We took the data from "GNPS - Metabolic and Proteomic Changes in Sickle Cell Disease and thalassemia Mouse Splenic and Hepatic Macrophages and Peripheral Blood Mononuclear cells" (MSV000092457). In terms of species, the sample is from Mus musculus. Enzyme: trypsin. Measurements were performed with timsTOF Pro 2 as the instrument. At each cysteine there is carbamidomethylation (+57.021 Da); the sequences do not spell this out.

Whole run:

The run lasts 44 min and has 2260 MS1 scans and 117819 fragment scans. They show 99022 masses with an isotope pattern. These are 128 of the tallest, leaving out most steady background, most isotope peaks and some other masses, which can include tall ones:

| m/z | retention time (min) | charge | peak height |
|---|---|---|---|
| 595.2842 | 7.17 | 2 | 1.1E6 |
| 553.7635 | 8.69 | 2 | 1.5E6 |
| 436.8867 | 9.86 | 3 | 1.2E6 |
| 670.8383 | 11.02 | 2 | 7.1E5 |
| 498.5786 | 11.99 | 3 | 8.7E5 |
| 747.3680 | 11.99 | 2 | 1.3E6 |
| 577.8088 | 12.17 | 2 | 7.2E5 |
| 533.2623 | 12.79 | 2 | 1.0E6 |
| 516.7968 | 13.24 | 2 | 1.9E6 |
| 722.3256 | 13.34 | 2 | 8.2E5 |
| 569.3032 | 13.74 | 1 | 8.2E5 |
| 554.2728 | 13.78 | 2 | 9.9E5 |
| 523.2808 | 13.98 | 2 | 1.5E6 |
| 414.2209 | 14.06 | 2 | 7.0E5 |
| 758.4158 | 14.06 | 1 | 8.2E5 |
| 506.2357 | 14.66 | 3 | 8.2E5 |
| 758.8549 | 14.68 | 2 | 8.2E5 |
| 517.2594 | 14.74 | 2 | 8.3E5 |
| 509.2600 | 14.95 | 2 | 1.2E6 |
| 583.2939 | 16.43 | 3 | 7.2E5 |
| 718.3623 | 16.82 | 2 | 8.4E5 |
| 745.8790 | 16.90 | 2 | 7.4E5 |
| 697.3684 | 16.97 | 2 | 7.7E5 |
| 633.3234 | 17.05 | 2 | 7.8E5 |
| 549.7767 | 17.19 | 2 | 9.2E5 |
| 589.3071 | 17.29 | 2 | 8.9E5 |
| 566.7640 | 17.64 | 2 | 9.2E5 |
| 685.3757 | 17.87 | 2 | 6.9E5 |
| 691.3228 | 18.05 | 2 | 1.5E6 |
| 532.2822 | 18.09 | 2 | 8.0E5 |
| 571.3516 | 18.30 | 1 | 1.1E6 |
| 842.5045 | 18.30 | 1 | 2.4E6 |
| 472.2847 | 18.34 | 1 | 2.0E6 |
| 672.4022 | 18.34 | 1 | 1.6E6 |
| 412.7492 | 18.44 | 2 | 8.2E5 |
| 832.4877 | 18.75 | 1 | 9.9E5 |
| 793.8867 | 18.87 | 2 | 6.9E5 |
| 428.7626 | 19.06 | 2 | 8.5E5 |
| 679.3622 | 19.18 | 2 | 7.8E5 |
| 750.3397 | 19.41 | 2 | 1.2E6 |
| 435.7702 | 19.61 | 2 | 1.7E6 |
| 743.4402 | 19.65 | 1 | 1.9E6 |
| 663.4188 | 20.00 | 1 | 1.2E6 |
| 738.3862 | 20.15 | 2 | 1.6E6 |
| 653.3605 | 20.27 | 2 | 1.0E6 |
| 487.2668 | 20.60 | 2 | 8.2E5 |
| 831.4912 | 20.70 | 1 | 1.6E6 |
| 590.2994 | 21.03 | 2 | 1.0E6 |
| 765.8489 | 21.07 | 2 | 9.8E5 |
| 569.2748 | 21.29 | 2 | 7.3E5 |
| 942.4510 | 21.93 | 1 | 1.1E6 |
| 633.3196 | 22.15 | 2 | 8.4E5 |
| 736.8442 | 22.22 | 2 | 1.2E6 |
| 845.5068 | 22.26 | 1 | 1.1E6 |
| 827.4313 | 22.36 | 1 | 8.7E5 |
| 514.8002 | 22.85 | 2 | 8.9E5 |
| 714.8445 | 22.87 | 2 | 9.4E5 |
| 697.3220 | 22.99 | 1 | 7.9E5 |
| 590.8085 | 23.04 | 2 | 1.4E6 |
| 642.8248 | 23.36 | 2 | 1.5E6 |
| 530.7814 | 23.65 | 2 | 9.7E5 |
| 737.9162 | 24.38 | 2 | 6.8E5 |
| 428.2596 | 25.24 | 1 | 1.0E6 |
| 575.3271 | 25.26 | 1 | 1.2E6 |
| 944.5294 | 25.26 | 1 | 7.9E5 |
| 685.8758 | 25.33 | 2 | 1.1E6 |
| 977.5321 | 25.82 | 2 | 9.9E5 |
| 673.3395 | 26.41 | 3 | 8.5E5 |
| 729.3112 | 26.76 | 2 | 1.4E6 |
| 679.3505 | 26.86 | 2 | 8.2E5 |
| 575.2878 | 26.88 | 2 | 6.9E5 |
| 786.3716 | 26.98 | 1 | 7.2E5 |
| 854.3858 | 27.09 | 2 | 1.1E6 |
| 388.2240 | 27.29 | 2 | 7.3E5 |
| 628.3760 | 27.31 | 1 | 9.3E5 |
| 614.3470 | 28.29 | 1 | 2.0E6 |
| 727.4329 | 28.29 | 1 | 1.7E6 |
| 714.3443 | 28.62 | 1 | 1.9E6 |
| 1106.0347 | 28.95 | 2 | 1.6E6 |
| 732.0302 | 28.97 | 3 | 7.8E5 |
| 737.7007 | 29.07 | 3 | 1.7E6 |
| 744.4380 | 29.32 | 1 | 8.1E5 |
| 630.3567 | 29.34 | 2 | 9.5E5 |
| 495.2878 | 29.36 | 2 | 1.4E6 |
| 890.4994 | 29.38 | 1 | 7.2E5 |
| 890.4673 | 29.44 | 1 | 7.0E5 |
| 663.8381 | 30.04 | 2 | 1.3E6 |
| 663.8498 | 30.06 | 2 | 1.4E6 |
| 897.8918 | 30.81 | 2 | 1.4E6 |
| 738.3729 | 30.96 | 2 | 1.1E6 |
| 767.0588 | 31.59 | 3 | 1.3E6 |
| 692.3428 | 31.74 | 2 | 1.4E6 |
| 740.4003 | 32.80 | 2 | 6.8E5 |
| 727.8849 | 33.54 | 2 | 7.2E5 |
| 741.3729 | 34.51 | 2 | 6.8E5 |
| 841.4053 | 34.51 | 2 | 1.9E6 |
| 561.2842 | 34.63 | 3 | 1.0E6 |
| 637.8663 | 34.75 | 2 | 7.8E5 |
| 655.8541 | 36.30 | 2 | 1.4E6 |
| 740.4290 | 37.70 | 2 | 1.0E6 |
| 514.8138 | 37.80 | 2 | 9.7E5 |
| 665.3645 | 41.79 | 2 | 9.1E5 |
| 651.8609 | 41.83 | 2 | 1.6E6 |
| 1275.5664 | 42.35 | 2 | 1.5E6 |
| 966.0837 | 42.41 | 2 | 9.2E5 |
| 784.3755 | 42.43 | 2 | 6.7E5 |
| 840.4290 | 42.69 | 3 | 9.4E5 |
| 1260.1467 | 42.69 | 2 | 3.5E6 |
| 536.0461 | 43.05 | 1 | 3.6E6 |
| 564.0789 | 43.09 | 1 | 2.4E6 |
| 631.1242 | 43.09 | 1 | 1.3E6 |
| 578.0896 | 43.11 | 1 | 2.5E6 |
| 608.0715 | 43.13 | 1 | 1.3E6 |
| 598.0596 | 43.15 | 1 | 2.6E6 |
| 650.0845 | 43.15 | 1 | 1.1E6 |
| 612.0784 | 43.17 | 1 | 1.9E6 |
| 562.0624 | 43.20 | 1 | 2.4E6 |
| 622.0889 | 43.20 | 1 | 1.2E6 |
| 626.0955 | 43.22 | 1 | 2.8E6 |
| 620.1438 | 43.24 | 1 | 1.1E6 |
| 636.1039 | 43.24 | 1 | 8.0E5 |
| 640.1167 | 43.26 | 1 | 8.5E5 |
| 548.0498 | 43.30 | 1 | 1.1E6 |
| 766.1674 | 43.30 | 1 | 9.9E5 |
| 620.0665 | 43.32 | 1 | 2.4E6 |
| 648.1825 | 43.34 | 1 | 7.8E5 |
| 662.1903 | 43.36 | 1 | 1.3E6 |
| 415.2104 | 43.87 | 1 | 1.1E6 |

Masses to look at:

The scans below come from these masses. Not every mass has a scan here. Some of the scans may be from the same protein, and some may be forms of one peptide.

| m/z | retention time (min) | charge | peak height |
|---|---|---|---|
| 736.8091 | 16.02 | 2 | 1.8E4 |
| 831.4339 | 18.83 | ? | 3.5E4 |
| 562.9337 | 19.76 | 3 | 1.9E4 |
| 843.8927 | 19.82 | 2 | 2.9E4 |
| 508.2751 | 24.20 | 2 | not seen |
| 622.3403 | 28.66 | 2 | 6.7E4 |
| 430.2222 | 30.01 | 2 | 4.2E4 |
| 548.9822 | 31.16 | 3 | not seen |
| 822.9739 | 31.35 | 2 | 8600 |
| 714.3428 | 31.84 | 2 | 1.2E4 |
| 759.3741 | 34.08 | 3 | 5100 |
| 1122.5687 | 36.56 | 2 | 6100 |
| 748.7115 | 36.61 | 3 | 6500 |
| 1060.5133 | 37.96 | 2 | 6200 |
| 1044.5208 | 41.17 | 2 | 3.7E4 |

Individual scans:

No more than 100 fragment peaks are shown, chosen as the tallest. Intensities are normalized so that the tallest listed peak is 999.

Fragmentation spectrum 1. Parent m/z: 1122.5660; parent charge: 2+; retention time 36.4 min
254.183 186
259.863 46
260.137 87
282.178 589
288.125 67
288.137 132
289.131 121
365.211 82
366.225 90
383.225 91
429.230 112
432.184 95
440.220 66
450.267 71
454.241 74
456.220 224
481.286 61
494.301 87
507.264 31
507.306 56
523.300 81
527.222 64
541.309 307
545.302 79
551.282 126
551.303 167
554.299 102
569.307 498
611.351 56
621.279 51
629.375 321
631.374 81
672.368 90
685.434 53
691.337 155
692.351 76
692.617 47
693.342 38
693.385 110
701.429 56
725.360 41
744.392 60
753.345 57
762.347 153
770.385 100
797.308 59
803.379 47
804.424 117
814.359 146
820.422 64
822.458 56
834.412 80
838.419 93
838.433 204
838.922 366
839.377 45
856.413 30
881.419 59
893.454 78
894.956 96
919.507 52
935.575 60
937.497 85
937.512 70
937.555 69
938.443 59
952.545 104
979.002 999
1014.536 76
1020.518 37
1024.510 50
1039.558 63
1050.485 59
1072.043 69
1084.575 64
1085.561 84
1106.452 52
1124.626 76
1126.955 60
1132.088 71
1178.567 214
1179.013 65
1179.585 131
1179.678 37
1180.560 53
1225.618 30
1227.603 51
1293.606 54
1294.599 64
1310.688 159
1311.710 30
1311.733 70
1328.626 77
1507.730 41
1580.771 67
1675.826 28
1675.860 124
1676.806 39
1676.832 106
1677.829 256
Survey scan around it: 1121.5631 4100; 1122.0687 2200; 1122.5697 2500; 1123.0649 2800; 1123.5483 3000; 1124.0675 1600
Peak assignments: y18++ (979.002), int PAL (282.178), b5 (569.307), y5 (629.375), a5 (541.309), b4 (456.220), y10 (1178.567), b8 (838.433), b5-H2O (551.303), b2 (288.137), y16++ (894.956), y15++ (838.419), int LPAT (383.225), a2 (260.137), int PALPA (450.267), y19++ (1072.043), b8-H2O (820.422), y11 isotope (1294.599), y6 (744.392), y5-H2O (611.351), y11 (1293.606), y13 (1507.730), y8 (1020.518), y7-NH3 (856.413), y15 (1675.826)
Candidate peptides: {"TWPALPATLDSAFEDPQTKR": "near certain"}
From: Matrix metalloproteinase-9 (Mmp9, P41245)

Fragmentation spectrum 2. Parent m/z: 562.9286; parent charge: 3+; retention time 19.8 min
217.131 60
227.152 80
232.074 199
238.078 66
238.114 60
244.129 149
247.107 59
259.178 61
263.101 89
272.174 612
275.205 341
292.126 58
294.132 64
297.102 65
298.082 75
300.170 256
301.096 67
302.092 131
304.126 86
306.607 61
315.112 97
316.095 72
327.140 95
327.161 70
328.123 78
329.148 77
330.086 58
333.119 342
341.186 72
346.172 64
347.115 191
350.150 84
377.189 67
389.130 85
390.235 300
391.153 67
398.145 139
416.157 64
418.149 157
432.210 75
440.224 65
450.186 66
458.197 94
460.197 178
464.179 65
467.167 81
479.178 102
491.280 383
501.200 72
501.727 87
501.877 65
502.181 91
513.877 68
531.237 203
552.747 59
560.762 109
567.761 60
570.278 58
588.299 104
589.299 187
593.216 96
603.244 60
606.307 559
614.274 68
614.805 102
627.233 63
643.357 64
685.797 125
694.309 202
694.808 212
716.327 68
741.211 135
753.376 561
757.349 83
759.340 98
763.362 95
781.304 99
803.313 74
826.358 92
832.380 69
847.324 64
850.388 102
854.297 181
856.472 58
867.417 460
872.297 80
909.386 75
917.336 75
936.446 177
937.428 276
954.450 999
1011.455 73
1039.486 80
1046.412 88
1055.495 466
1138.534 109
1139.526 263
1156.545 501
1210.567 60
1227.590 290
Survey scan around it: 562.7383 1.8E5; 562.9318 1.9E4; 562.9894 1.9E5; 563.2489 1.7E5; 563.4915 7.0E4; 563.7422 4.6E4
Peak assignments: y8 (954.450), a2 (272.174), y6 (753.376), y5 (606.307), y10 (1156.545), y9 (1055.495), y7 (867.417), y4 (491.280), int CAT (333.119), y2 (275.205), y3 (390.235), y11 (1227.590), y8-NH3 (937.428), y10-NH3 (1139.526), b2 (300.170), y12++ isotope (694.808), b4 (531.237), y12++ (694.309), int CA (232.074), int WC (347.115), b3 (460.197), y8-H2O (936.446), int WCA (418.149), int DK (244.129), y12-NH3++ (685.797), y10-H2O (1138.534), y5-H2O (588.299), int FDTD (479.178), y7-NH3 (850.388), int CAT-H2O (315.112), int FD (263.101), a3 (432.210), b5-H2O (614.274), y6++ (377.189), int SNFD (464.179)
Candidate peptides: {"LWCATTSNFDTDKK": "near certain"}
From: Matrix metalloproteinase-9 (Mmp9, P41245)

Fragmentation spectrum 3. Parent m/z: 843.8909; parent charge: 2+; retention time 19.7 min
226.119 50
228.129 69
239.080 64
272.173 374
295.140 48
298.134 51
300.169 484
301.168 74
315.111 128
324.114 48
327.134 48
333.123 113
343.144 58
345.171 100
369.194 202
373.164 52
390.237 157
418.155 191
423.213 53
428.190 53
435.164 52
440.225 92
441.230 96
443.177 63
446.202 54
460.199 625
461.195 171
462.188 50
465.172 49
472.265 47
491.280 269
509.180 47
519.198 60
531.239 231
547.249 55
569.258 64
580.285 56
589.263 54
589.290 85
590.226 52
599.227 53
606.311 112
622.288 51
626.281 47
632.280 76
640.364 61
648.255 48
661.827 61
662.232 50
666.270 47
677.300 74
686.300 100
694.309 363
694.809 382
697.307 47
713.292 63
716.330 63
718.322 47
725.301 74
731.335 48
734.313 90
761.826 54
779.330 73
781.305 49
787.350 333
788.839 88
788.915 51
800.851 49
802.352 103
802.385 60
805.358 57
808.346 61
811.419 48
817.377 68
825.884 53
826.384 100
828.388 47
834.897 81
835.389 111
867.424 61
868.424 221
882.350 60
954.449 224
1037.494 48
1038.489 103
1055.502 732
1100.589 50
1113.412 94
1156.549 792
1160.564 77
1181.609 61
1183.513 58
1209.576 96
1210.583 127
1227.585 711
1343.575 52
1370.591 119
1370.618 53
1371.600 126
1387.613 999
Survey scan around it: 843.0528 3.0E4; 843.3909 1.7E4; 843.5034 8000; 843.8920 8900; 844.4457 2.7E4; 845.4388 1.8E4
The same neutral mass as scan 2, at another charge and at about the same time. Shared peaks include scan 2's y4, y5, y7, y8, y9, y10, y11 and y12++.
Peak assignments: y12 (1387.613), y10 (1156.549), y9 (1055.502), y11 (1227.585), b3 (460.199), b2 (300.169), y12++ isotope (694.809), a2 (272.173), y12++ (694.309), y13++ (787.350), y4 (491.280), b4 (531.239), y8 (954.449), int WCA (418.155), y3 (390.237), int CAT-H2O (315.111), y11-H2O isotope (1210.583), y12-NH3 isotope (1371.600), y12-NH3 (1370.591), int CAT (333.123), y5 (606.311), parent-NH3++ (835.389), b7-H2O (802.352), y9-NH3 (1038.489), y11-H2O (1209.576), y5-NH3 (589.290), parent-H2O++ (834.897), b5 (632.280), y7 (867.424), int WCAT (519.198), b13-H2O++ (761.826), y9-H2O (1037.494)
Candidate peptides: {"LWCATTSNFDTDKK": "near certain"}
From: Matrix metalloproteinase-9 (Mmp9, P41245)

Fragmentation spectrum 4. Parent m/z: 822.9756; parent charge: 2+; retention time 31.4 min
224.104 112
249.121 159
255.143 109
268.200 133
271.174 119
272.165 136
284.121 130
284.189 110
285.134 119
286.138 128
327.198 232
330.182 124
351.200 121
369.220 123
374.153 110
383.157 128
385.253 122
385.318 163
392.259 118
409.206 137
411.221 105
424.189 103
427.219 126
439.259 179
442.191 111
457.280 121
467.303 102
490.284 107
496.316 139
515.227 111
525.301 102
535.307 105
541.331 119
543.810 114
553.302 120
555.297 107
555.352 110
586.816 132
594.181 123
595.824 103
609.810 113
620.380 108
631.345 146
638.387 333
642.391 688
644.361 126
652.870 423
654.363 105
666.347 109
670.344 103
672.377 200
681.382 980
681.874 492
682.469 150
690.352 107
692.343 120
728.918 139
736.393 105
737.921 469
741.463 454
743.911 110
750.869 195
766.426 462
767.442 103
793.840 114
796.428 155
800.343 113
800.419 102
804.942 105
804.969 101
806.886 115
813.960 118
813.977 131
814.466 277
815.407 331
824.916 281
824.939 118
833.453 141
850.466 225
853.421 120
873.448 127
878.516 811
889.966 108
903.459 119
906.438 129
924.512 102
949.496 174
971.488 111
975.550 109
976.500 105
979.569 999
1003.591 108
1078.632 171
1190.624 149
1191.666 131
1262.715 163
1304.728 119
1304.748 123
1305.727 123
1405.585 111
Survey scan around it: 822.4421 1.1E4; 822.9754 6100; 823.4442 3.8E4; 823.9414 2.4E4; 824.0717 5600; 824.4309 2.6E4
Peak assignments: y9 (979.569), y13++ (681.382), y8 (878.516), y6 (642.391), y14++ (737.921), y15++ (766.426), y7 (741.463), y12++ (652.870), parent-NH3++ (814.466), y13-H2O++ (672.377), y10 (1078.632), y14-H2O++ (728.918), parent-H2O++ (813.977), int GPE (284.121), int PEVT (427.219), y12-NH3++ (644.361), y12 isotope (1305.727), y3 (385.253), y12 (1304.728), y5 (555.352), y2-NH3 (255.143), y9++ (490.284), y11-NH3++ (595.824), b8 (767.442)
Candidate peptides: {"LGLGPEVTHVSGLLPR": "near certain"}
From: Matrix metalloproteinase-9 (Mmp9, P41245)

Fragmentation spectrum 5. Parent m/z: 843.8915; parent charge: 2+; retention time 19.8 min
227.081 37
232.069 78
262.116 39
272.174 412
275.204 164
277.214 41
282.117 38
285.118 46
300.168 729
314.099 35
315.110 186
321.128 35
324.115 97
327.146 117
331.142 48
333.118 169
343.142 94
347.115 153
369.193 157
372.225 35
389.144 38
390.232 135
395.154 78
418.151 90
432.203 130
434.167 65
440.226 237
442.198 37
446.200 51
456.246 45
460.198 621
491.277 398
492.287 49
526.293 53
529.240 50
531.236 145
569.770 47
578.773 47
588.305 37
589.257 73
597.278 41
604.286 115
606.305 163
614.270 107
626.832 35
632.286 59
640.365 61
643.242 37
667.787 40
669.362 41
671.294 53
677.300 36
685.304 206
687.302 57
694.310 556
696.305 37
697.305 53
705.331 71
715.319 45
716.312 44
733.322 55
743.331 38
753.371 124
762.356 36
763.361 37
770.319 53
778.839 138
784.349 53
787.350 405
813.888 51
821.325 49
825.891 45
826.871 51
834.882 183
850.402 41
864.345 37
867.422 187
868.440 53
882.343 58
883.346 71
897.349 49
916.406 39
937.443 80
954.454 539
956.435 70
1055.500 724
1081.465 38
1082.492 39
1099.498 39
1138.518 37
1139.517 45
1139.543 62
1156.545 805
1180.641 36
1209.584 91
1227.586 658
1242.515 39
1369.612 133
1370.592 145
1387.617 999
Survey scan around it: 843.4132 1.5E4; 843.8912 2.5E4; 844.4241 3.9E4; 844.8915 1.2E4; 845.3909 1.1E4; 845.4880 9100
Same precursor as scan 3 and at about the same time. Shared peaks include that scan's y7, y8, y9, y10, y11, y12, y12++ and y13++.
Peak assignments: y12 (1387.617), y10 (1156.545), b2 (300.168), y9 (1055.500), y11 (1227.586), b3 (460.198), y12++ (694.310), y8 (954.454), a2 (272.174), y13++ (787.350), y4 (491.277), y12-H2O++ (685.304), y7 (867.422), int CAT-H2O (315.110), parent-H2O++ (834.882), int CAT (333.118), y2 (275.204), y5 (606.305), int WC (347.115), y12-NH3 (1370.592), b4 (531.236), y13-NH3++ (778.839), y3 (390.232), y12-H2O (1369.612), a3 (432.203), y6 (753.371), a5 (604.286), b5-H2O (614.270), y11-H2O (1209.584), int WCA (418.151), y8-NH3 (937.443), a6 (705.331), int CATT (434.167), b5 (632.286), b6 (733.322), y10++ (578.773), y10-H2O++ (569.770), y10-NH3 (1139.517), b6-H2O (715.319), y7-NH3 (850.402), b8-H2O (916.406), int NF (262.116), b9 (1081.465), b3-H2O (442.198), y10-H2O (1138.518), y5-H2O (588.305), y3-H2O (372.225)
Candidate peptides: {"LWCATTSNFDTDKK": "near certain"}
From: Matrix metalloproteinase-9 (Mmp9, P41245)

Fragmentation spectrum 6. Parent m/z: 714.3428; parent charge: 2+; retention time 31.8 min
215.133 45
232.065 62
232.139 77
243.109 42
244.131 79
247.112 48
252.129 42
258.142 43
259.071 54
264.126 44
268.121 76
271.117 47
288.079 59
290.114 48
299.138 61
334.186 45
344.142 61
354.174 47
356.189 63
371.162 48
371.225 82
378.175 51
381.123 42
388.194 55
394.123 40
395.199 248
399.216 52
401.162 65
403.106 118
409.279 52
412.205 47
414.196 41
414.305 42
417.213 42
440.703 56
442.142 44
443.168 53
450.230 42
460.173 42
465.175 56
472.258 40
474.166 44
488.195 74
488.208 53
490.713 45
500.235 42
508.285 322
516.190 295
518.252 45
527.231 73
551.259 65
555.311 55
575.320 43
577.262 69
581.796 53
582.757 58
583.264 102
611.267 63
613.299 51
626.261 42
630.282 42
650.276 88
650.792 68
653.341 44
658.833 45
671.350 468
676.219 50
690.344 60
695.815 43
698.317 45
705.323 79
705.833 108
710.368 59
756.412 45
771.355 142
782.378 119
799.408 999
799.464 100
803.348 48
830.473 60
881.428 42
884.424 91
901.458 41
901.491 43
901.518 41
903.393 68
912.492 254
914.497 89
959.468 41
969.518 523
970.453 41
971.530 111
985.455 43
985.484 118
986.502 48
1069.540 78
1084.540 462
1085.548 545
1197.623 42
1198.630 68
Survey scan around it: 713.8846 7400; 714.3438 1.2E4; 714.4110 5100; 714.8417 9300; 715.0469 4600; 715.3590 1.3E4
Peak assignments: y6 (799.408), y9 isotope (1085.548), y8 (969.518), y5 (671.350), y9 (1084.540), y4 (508.285), b5 (516.190), y7 (912.492), y3 (395.199), y6-NH3 (782.378), parent-NH3++ (705.833), y2 (232.139), a5 (488.195), b6-H2O (611.267), b3 (344.142), y3-NH3 (378.175), y10 (1197.623), int DGIQ (414.196)
Candidate peptides: {"DDIDGIQYLYGR": "near certain"}
From: Matrix metalloproteinase-9 (Mmp9, P41245)

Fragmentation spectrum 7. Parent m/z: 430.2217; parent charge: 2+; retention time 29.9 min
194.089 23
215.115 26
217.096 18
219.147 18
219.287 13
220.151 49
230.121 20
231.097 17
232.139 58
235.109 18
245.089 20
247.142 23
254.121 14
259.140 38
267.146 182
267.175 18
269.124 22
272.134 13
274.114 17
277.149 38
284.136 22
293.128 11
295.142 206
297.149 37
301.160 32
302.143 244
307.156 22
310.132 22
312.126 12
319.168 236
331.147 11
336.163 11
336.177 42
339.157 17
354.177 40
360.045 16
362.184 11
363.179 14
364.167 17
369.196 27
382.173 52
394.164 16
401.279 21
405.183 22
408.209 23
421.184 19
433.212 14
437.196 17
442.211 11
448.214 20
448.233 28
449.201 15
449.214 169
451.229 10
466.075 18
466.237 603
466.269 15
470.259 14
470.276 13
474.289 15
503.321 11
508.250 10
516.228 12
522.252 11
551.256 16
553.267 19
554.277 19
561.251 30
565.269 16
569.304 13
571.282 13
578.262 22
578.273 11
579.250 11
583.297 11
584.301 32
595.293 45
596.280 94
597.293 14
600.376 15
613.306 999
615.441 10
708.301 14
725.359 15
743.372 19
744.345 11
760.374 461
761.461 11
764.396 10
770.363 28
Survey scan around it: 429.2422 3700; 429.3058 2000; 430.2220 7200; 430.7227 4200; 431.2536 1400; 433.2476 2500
Peak assignments: y5 (613.306), y4 (466.237), y6 (760.374), y3-NH3 (302.143), y3 (319.168), int FF (295.142), int FF-CO (267.146), y4-NH3 (449.214), y5-NH3 (596.280), y2 (232.139), int FFS (382.173), y5-H2O (595.293), y3-H2O (301.160), y4-H2O (448.233), y2-NH3 (215.115), b2 (247.142), y5++ (307.156), a2 (219.147), int FFF (442.211)
Candidate peptides: {"VFFFSGR": "near certain"}
From: Matrix metalloproteinase-9 (Mmp9, P41245)

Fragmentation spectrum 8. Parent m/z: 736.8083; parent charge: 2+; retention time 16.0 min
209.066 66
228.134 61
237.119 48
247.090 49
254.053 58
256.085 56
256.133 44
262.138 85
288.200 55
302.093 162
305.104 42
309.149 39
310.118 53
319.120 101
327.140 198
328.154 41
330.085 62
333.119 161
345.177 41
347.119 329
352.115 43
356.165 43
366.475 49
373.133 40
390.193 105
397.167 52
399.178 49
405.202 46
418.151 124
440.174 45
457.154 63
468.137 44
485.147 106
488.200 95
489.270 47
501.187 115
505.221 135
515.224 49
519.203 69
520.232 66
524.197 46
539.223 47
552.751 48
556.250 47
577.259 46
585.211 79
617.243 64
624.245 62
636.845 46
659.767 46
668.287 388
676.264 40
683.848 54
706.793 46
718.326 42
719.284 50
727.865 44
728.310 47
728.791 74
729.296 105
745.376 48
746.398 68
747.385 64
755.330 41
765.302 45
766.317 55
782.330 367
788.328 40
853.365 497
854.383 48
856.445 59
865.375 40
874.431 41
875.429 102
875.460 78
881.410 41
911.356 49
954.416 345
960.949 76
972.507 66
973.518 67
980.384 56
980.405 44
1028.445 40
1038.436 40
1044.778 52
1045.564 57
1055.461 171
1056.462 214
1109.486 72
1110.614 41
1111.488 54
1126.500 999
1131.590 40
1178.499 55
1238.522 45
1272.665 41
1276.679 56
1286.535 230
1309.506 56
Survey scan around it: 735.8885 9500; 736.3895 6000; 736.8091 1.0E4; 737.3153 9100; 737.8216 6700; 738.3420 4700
Peak assignments: y10 (1126.500), y7 (853.365), y5 (668.287), y6 (782.330), y8 (954.416), b2 (347.119), y11 (1286.535), y9 isotope (1056.462), y9 (1055.461), int CAT (333.119), y4 (505.221), b3 (418.151), b4-H2O (501.187), y3 (390.193), a2 (319.120), y4-NH3 (488.200), y2 (262.138), y10-NH3 (1109.486), b4 (519.203), parent-NH3++ (728.310), y6-NH3 (765.302), int ATTA (345.177), y9-NH3 (1038.436)
Candidate peptides: {"WCATTANYDQDK": "near certain"}
From: Matrix metalloproteinase-9 (Mmp9, P41245)

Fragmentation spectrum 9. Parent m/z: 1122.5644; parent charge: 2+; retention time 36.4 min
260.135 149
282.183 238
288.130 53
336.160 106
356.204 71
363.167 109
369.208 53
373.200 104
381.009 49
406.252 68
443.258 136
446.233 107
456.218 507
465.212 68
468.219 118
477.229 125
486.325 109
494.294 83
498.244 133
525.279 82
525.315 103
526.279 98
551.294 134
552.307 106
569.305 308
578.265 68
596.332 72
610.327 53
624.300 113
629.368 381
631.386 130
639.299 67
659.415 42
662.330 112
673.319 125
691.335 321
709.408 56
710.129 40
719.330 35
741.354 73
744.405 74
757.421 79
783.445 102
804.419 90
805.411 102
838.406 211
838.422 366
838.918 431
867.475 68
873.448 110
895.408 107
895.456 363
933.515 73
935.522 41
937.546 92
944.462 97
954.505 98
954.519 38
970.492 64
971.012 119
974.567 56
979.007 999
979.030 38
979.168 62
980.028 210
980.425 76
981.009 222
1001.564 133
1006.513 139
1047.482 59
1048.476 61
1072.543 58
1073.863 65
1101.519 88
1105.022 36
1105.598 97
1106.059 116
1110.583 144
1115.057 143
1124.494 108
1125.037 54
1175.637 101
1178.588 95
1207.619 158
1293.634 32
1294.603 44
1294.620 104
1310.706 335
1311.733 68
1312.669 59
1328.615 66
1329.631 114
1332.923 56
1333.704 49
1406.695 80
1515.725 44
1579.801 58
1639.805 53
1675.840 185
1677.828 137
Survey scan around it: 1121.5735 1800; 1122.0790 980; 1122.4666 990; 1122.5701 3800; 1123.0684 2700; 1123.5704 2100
The same precursor as scan 1 and at about the same time. Shared peaks include that scan's b4, b5, y5, y6, y10, y15, y15++ and y18++.
Peak assignments: y18++ (979.007), b4 (456.218), y15++ isotope (838.918), y5 (629.368), y15++ (838.422), b5 (569.305), int PAL (282.183), y15 (1675.840), a2 (260.135), b5-H2O (551.294), y7 (873.448), y10 (1178.588), y12 (1406.695), y6 (744.405), b9-H2O (933.515), y18-NH3++ (970.492), b2 (288.130)
Candidate peptides: {"TWPALPATLDSAFEDPQTKR": "very likely"}
From: Matrix metalloproteinase-9 (Mmp9, P41245)

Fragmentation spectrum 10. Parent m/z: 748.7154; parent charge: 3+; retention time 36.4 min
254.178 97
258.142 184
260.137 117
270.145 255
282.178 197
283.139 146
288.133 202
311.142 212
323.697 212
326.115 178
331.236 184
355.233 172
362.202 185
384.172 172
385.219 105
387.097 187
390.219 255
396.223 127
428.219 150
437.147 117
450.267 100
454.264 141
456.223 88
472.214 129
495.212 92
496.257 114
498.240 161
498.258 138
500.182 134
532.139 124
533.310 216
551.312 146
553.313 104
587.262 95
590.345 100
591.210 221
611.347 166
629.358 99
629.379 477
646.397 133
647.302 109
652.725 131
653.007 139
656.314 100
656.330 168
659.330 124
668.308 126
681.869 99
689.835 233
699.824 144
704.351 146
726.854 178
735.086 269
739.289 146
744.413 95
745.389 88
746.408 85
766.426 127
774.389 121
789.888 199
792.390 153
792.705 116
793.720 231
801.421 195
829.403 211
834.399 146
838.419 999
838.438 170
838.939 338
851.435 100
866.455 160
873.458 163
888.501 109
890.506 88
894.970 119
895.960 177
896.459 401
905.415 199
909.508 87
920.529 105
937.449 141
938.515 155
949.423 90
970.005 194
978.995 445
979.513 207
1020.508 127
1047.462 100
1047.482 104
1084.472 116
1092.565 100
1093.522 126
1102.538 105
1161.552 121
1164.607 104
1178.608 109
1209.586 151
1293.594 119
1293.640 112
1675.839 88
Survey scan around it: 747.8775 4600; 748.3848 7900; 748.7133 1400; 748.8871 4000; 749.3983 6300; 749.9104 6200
Same neutral mass as scan 1, at another charge and at about the same time. Shared peaks include scan 1's b8, y5, y8, y11, y15, y15++, y16++ and y18++.
Peak assignments: y15++ (838.419), y5 (629.379), y18++ (978.995), int PAT (270.145), y15-H2O++ (829.403), b2 (288.133), y14++ (789.888), int PAL (282.178), y18-H2O++ (970.005), b8 (838.438), y7 (873.458), y7-H2O++ (428.219), y18+++ (653.007), int PATLD (498.258), y8 (1020.508), y10-NH3 (1161.552), y16++ (894.970), y11 (1293.594), a2 (260.137), y11++ (647.302), int PALPA (450.267), y6 (744.413), b4 (456.223), y15 (1675.839)
Candidate peptides: {"TWPALPATLDSAFEDPQTKR": "near certain"}
From: Matrix metalloproteinase-9 (Mmp9, P41245)

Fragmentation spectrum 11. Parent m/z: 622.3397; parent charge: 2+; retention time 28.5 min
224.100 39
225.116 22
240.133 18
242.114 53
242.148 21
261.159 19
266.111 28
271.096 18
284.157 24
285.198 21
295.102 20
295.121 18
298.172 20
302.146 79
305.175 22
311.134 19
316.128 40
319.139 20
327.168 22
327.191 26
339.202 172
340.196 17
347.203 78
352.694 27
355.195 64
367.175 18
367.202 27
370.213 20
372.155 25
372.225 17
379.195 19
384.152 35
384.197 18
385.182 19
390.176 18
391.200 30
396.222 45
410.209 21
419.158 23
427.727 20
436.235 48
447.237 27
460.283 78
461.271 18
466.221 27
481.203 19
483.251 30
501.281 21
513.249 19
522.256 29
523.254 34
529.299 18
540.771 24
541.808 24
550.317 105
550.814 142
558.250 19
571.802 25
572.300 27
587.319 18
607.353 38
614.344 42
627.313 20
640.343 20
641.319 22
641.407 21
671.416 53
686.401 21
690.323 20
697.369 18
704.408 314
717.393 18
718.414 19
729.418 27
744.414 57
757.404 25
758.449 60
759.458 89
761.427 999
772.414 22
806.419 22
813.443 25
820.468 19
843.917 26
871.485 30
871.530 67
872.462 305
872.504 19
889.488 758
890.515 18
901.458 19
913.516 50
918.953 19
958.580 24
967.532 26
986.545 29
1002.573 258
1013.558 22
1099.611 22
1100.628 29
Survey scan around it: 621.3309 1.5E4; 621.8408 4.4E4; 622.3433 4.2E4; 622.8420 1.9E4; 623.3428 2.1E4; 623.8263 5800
Peak assignments: y7 (761.427), y8 (889.488), y6 (704.408), y8-NH3 (872.462), y9 (1002.573), int PLQ (339.202), y10++ isotope (550.814), y10++ (550.317), y3 (347.203), y4 (460.283), b4 (355.195), y7-NH3 (744.414), b3 (242.114), y8-H2O++ (436.235), int PLQG (396.222), b3-H2O (224.100), y5 (607.353), b6-NH3 (523.254), b5 (483.251), y8-H2O (871.485), b5-NH3 (466.221), y10-NH3++ (541.808), y10 (1099.611), int LQ (242.148), y6-H2O (686.401), int PLQGPF (640.343), int FL (261.159)
Candidate peptides: {"GSPLQGPFLTAR": "near certain"}
From: Matrix metalloproteinase-9 (Mmp9, P41245)

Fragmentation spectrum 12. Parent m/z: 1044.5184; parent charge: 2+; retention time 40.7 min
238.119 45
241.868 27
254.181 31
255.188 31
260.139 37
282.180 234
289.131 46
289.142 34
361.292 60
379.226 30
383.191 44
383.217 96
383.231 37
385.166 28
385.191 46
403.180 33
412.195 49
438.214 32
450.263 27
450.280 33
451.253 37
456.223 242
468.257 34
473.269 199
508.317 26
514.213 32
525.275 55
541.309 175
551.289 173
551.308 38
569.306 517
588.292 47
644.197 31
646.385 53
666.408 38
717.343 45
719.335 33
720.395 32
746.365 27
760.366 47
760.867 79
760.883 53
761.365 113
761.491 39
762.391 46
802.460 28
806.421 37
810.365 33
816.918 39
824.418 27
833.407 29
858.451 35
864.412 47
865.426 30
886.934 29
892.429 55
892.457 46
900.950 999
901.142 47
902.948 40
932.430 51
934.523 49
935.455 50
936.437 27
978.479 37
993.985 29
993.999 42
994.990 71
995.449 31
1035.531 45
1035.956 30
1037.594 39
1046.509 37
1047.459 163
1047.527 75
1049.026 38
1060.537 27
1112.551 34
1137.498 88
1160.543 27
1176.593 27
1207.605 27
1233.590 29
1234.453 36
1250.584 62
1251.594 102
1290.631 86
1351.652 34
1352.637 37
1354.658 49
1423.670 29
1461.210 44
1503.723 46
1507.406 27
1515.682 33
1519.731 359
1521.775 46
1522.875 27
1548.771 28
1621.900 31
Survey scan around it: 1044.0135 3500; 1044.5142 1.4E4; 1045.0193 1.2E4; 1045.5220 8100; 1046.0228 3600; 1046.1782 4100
Compared with scan 9, the neutral mass is about 156.09 Da lighter. Recurring here: that scan's b4 and b5. Shifted by that mass, divided by the ion's charge: scan 9's y5 to 473.269 (y4 here), y7 to 717.343 (y6 here), y12 to 1250.584 (y11 here), y15 to 1519.731 (y14 here), y15++ to 760.366 (y14++ here).
Peak assignments: y17++ (900.950), b5 (569.306), y14 (1519.731), b4 (456.223), int PAL (282.180), y4 (473.269), b5-H2O (551.289), y14++ 2nd isotope (761.365), y10 (1137.498), y14++ isotope (760.867), y11 (1250.584), y17-NH3++ (892.429), y8 (935.455), y14++ (760.366), y5 (588.292), y7 (864.412), b3 (385.191), parent-H2O++ (1035.531), y6 (717.343), y18++ (993.999), y15++ (816.918), a2 (260.139), int LPAT (383.231), y12 (1351.652), b4-H2O (438.214)
Candidate peptides: {"TWPALPATLDSAFEDPQTK": "near certain"}
From: Matrix metalloproteinase-9 (Mmp9, P41245)

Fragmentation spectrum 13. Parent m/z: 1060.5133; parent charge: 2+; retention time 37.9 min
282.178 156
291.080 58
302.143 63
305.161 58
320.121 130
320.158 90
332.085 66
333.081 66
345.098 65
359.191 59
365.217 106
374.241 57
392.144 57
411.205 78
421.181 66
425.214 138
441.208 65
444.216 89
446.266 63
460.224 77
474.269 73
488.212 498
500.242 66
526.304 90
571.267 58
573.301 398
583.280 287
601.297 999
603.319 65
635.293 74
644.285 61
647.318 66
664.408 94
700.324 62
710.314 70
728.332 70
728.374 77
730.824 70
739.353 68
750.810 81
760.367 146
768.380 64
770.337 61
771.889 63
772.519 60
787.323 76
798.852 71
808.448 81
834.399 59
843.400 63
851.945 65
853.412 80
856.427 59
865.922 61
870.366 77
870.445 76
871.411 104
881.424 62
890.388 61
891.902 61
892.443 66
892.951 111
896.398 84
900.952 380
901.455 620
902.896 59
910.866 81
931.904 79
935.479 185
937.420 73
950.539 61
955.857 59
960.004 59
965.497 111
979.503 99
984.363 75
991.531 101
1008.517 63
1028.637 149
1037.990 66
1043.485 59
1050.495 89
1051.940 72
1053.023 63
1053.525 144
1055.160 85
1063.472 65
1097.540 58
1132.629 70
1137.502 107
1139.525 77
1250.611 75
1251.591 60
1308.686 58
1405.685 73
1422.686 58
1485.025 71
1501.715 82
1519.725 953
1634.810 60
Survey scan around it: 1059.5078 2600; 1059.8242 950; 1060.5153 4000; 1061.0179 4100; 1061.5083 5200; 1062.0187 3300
Peak assignments: b5 (601.297), y14 (1519.725), y17++ isotope (901.455), b4 (488.212), a5 (573.301), y17++ (900.952), b5-H2O (583.280), y14++ (760.367), b2 (320.121), b9-H2O (965.497), y17-NH3++ isotope (892.951), y10 (1137.502), y14-H2O (1501.715), y17-NH3++ (892.443), y3-NH3 (359.191), y13 (1422.686), y5-NH3 (571.267), int FED (392.144)
Candidate peptides: {"TW[Dioxidation]PALPATLDSAFEDPQTK": "toss-up"}
From: Matrix metalloproteinase-9 (Mmp9, P41245), if the peptide is right

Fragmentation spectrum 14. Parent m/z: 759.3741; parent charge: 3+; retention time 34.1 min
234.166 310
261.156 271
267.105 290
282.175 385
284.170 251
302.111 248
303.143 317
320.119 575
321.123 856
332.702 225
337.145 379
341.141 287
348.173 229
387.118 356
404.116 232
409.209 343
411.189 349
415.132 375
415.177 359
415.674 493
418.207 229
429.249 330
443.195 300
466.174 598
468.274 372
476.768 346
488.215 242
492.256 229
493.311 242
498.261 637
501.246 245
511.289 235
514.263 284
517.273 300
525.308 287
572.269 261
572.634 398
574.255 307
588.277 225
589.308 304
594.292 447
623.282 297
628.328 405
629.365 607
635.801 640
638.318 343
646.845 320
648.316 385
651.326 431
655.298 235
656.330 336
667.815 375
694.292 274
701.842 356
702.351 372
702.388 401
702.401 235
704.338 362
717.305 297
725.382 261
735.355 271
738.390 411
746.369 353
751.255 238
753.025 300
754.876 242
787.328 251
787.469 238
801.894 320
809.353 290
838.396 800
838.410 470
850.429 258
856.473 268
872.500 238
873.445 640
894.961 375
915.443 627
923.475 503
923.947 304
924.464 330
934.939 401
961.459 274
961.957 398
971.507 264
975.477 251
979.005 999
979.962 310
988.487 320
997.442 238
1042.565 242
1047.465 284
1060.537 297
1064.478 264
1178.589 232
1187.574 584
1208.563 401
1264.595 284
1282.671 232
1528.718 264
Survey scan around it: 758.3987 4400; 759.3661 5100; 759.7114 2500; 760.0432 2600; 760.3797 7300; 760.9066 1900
Peak assignments: y18++ (979.005), y7 (873.445), y5 (629.365), b2 (320.119), y15++ (838.410), y16++ (894.961), b2-H2O (302.111), b4 (488.215), y10 (1178.589)
Candidate peptides: {"TW[Dioxidation]PALPATLDSAFEDPQTKR": "toss-up"}
From: Matrix metalloproteinase-9 (Mmp9, P41245), if the peptide is right

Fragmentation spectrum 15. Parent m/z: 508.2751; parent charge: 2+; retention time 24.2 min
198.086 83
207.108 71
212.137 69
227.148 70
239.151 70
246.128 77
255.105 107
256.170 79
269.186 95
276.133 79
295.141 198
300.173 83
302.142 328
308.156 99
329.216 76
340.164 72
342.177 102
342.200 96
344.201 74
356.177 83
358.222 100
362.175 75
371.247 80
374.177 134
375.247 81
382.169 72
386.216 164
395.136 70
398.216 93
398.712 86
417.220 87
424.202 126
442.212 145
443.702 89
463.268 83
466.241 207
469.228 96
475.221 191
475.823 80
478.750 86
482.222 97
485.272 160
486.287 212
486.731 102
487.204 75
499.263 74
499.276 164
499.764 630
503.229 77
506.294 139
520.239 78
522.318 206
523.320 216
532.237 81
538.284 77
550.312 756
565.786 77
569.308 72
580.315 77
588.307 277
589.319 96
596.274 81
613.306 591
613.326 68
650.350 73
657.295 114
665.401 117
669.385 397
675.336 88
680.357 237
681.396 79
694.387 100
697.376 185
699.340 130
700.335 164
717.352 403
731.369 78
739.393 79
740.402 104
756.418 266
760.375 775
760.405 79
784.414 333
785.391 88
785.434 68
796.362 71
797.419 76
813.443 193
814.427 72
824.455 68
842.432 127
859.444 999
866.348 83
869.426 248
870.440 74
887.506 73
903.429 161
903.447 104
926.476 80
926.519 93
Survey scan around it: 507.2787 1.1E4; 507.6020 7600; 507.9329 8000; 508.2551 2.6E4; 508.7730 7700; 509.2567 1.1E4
Against scan 7, this peptide measures about 156.11 Da heavier. The peaks in common include scan 7's y4, y5 and y6.
Peak assignments: y7 (859.444), y6 (760.375), b4 (550.312), parent-NH3++ (499.764), y5 (613.306), a5 (669.385), b6 (784.414), y3-NH3 (302.142), a6 (756.418), b5-NH3 (680.357), y4 (466.241), a4 (522.318), b5 (697.376), parent-H2O++ (499.276), b3-NH3 (386.216), int FFF (442.212), a3 (375.247), y5-NH3 (596.274), b2-NH3 (239.151)
Candidate peptides: {"RVFFFSGR": "near certain"}
From: Matrix metalloproteinase-9 (Mmp9, P41245)

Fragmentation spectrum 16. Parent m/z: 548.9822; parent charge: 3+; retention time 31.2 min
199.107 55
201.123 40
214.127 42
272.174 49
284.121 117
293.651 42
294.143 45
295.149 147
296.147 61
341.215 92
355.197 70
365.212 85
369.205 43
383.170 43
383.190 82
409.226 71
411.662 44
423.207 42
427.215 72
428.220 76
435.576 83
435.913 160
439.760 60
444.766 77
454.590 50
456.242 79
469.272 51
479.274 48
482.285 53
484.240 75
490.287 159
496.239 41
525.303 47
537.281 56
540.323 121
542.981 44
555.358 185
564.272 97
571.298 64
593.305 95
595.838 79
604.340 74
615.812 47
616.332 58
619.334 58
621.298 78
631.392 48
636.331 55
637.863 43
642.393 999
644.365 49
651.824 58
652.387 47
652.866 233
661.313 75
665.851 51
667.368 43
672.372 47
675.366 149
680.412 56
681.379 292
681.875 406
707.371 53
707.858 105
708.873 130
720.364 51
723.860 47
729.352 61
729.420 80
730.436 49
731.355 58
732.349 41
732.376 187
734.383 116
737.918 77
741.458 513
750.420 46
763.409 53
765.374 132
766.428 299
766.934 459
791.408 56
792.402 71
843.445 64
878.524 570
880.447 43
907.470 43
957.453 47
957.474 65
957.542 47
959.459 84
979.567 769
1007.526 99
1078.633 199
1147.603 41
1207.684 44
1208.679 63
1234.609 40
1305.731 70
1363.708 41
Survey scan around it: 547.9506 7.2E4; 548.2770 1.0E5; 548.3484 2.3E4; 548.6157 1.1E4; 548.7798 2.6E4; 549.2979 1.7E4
The same neutral mass as scan 4, at another charge and at about the same time. The peaks in common include scan 4's y8, y9, y9++, y10, y12++, y13++, y14++ and y15++.
Peak assignments: y6 (642.393), y9 (979.567), y8 (878.524), y7 (741.458), y15++ isotope (766.934), y13++ isotope (681.875), y15++ (766.428), y13++ (681.379), y12++ (652.866), y10 (1078.633), y5 (555.358), y9++ (490.287), int GPE (284.121), int PEVTH (564.272), b4 (341.215), int GPEV (383.190), y11-NH3++ (595.838), y14++ (737.918), y11++ (604.340), int PEVT (427.215), y11 isotope (1208.679), y8++ (439.760), y13+++ (454.590), y12-NH3++ (644.365), y2 (272.174), y13-H2O++ (672.372), parent-H2O+++ (542.981), y11 (1207.684), b12 (1147.603), int VT (201.123)
Candidate peptides: {"LGLGPEVTHVSGLLPR": "near certain"}
From: Matrix metalloproteinase-9 (Mmp9, P41245)

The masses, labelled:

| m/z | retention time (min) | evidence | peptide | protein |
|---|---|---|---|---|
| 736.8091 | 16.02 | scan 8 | WCATTANYDQDK | Mmp9 |
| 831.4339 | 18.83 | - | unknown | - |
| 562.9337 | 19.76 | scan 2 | LWCATTSNFDTDKK | Mmp9 |
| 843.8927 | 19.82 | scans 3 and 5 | LWCATTSNFDTDKK | Mmp9 |
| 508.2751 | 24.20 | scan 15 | RVFFFSGR | Mmp9 |
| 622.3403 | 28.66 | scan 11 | GSPLQGPFLTAR | Mmp9 |
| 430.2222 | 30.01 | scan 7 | VFFFSGR | Mmp9 |
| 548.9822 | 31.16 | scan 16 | LGLGPEVTHVSGLLPR | Mmp9 |
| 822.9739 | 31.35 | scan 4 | LGLGPEVTHVSGLLPR | Mmp9 |
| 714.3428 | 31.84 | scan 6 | DDIDGIQYLYGR | Mmp9 |
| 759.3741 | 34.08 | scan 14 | TW[Dioxidation]PALPATLDSAFEDPQTKR (only a guess) | Mmp9, if the peptide is right |
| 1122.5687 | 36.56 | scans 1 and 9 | TWPALPATLDSAFEDPQTKR | Mmp9 |
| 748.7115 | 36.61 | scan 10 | TWPALPATLDSAFEDPQTKR | Mmp9 |
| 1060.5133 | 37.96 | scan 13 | TW[Dioxidation]PALPATLDSAFEDPQTK (only a guess) | Mmp9, if the peptide is right |
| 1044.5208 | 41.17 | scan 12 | TWPALPATLDSAFEDPQTK | Mmp9 |

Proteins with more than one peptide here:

- Scans 1, 2, 3, 4, 5, 6, 7, 8, 9, 10, 11, 12, 15 and 16: 9 peptides of Matrix metalloproteinase-9 (Mmp9, P41245). These scans cover residues 313-324, 371-384, 434-445, 565-603 and 622-637 of its 730 residues. Scans 13 and 14 may belong here too.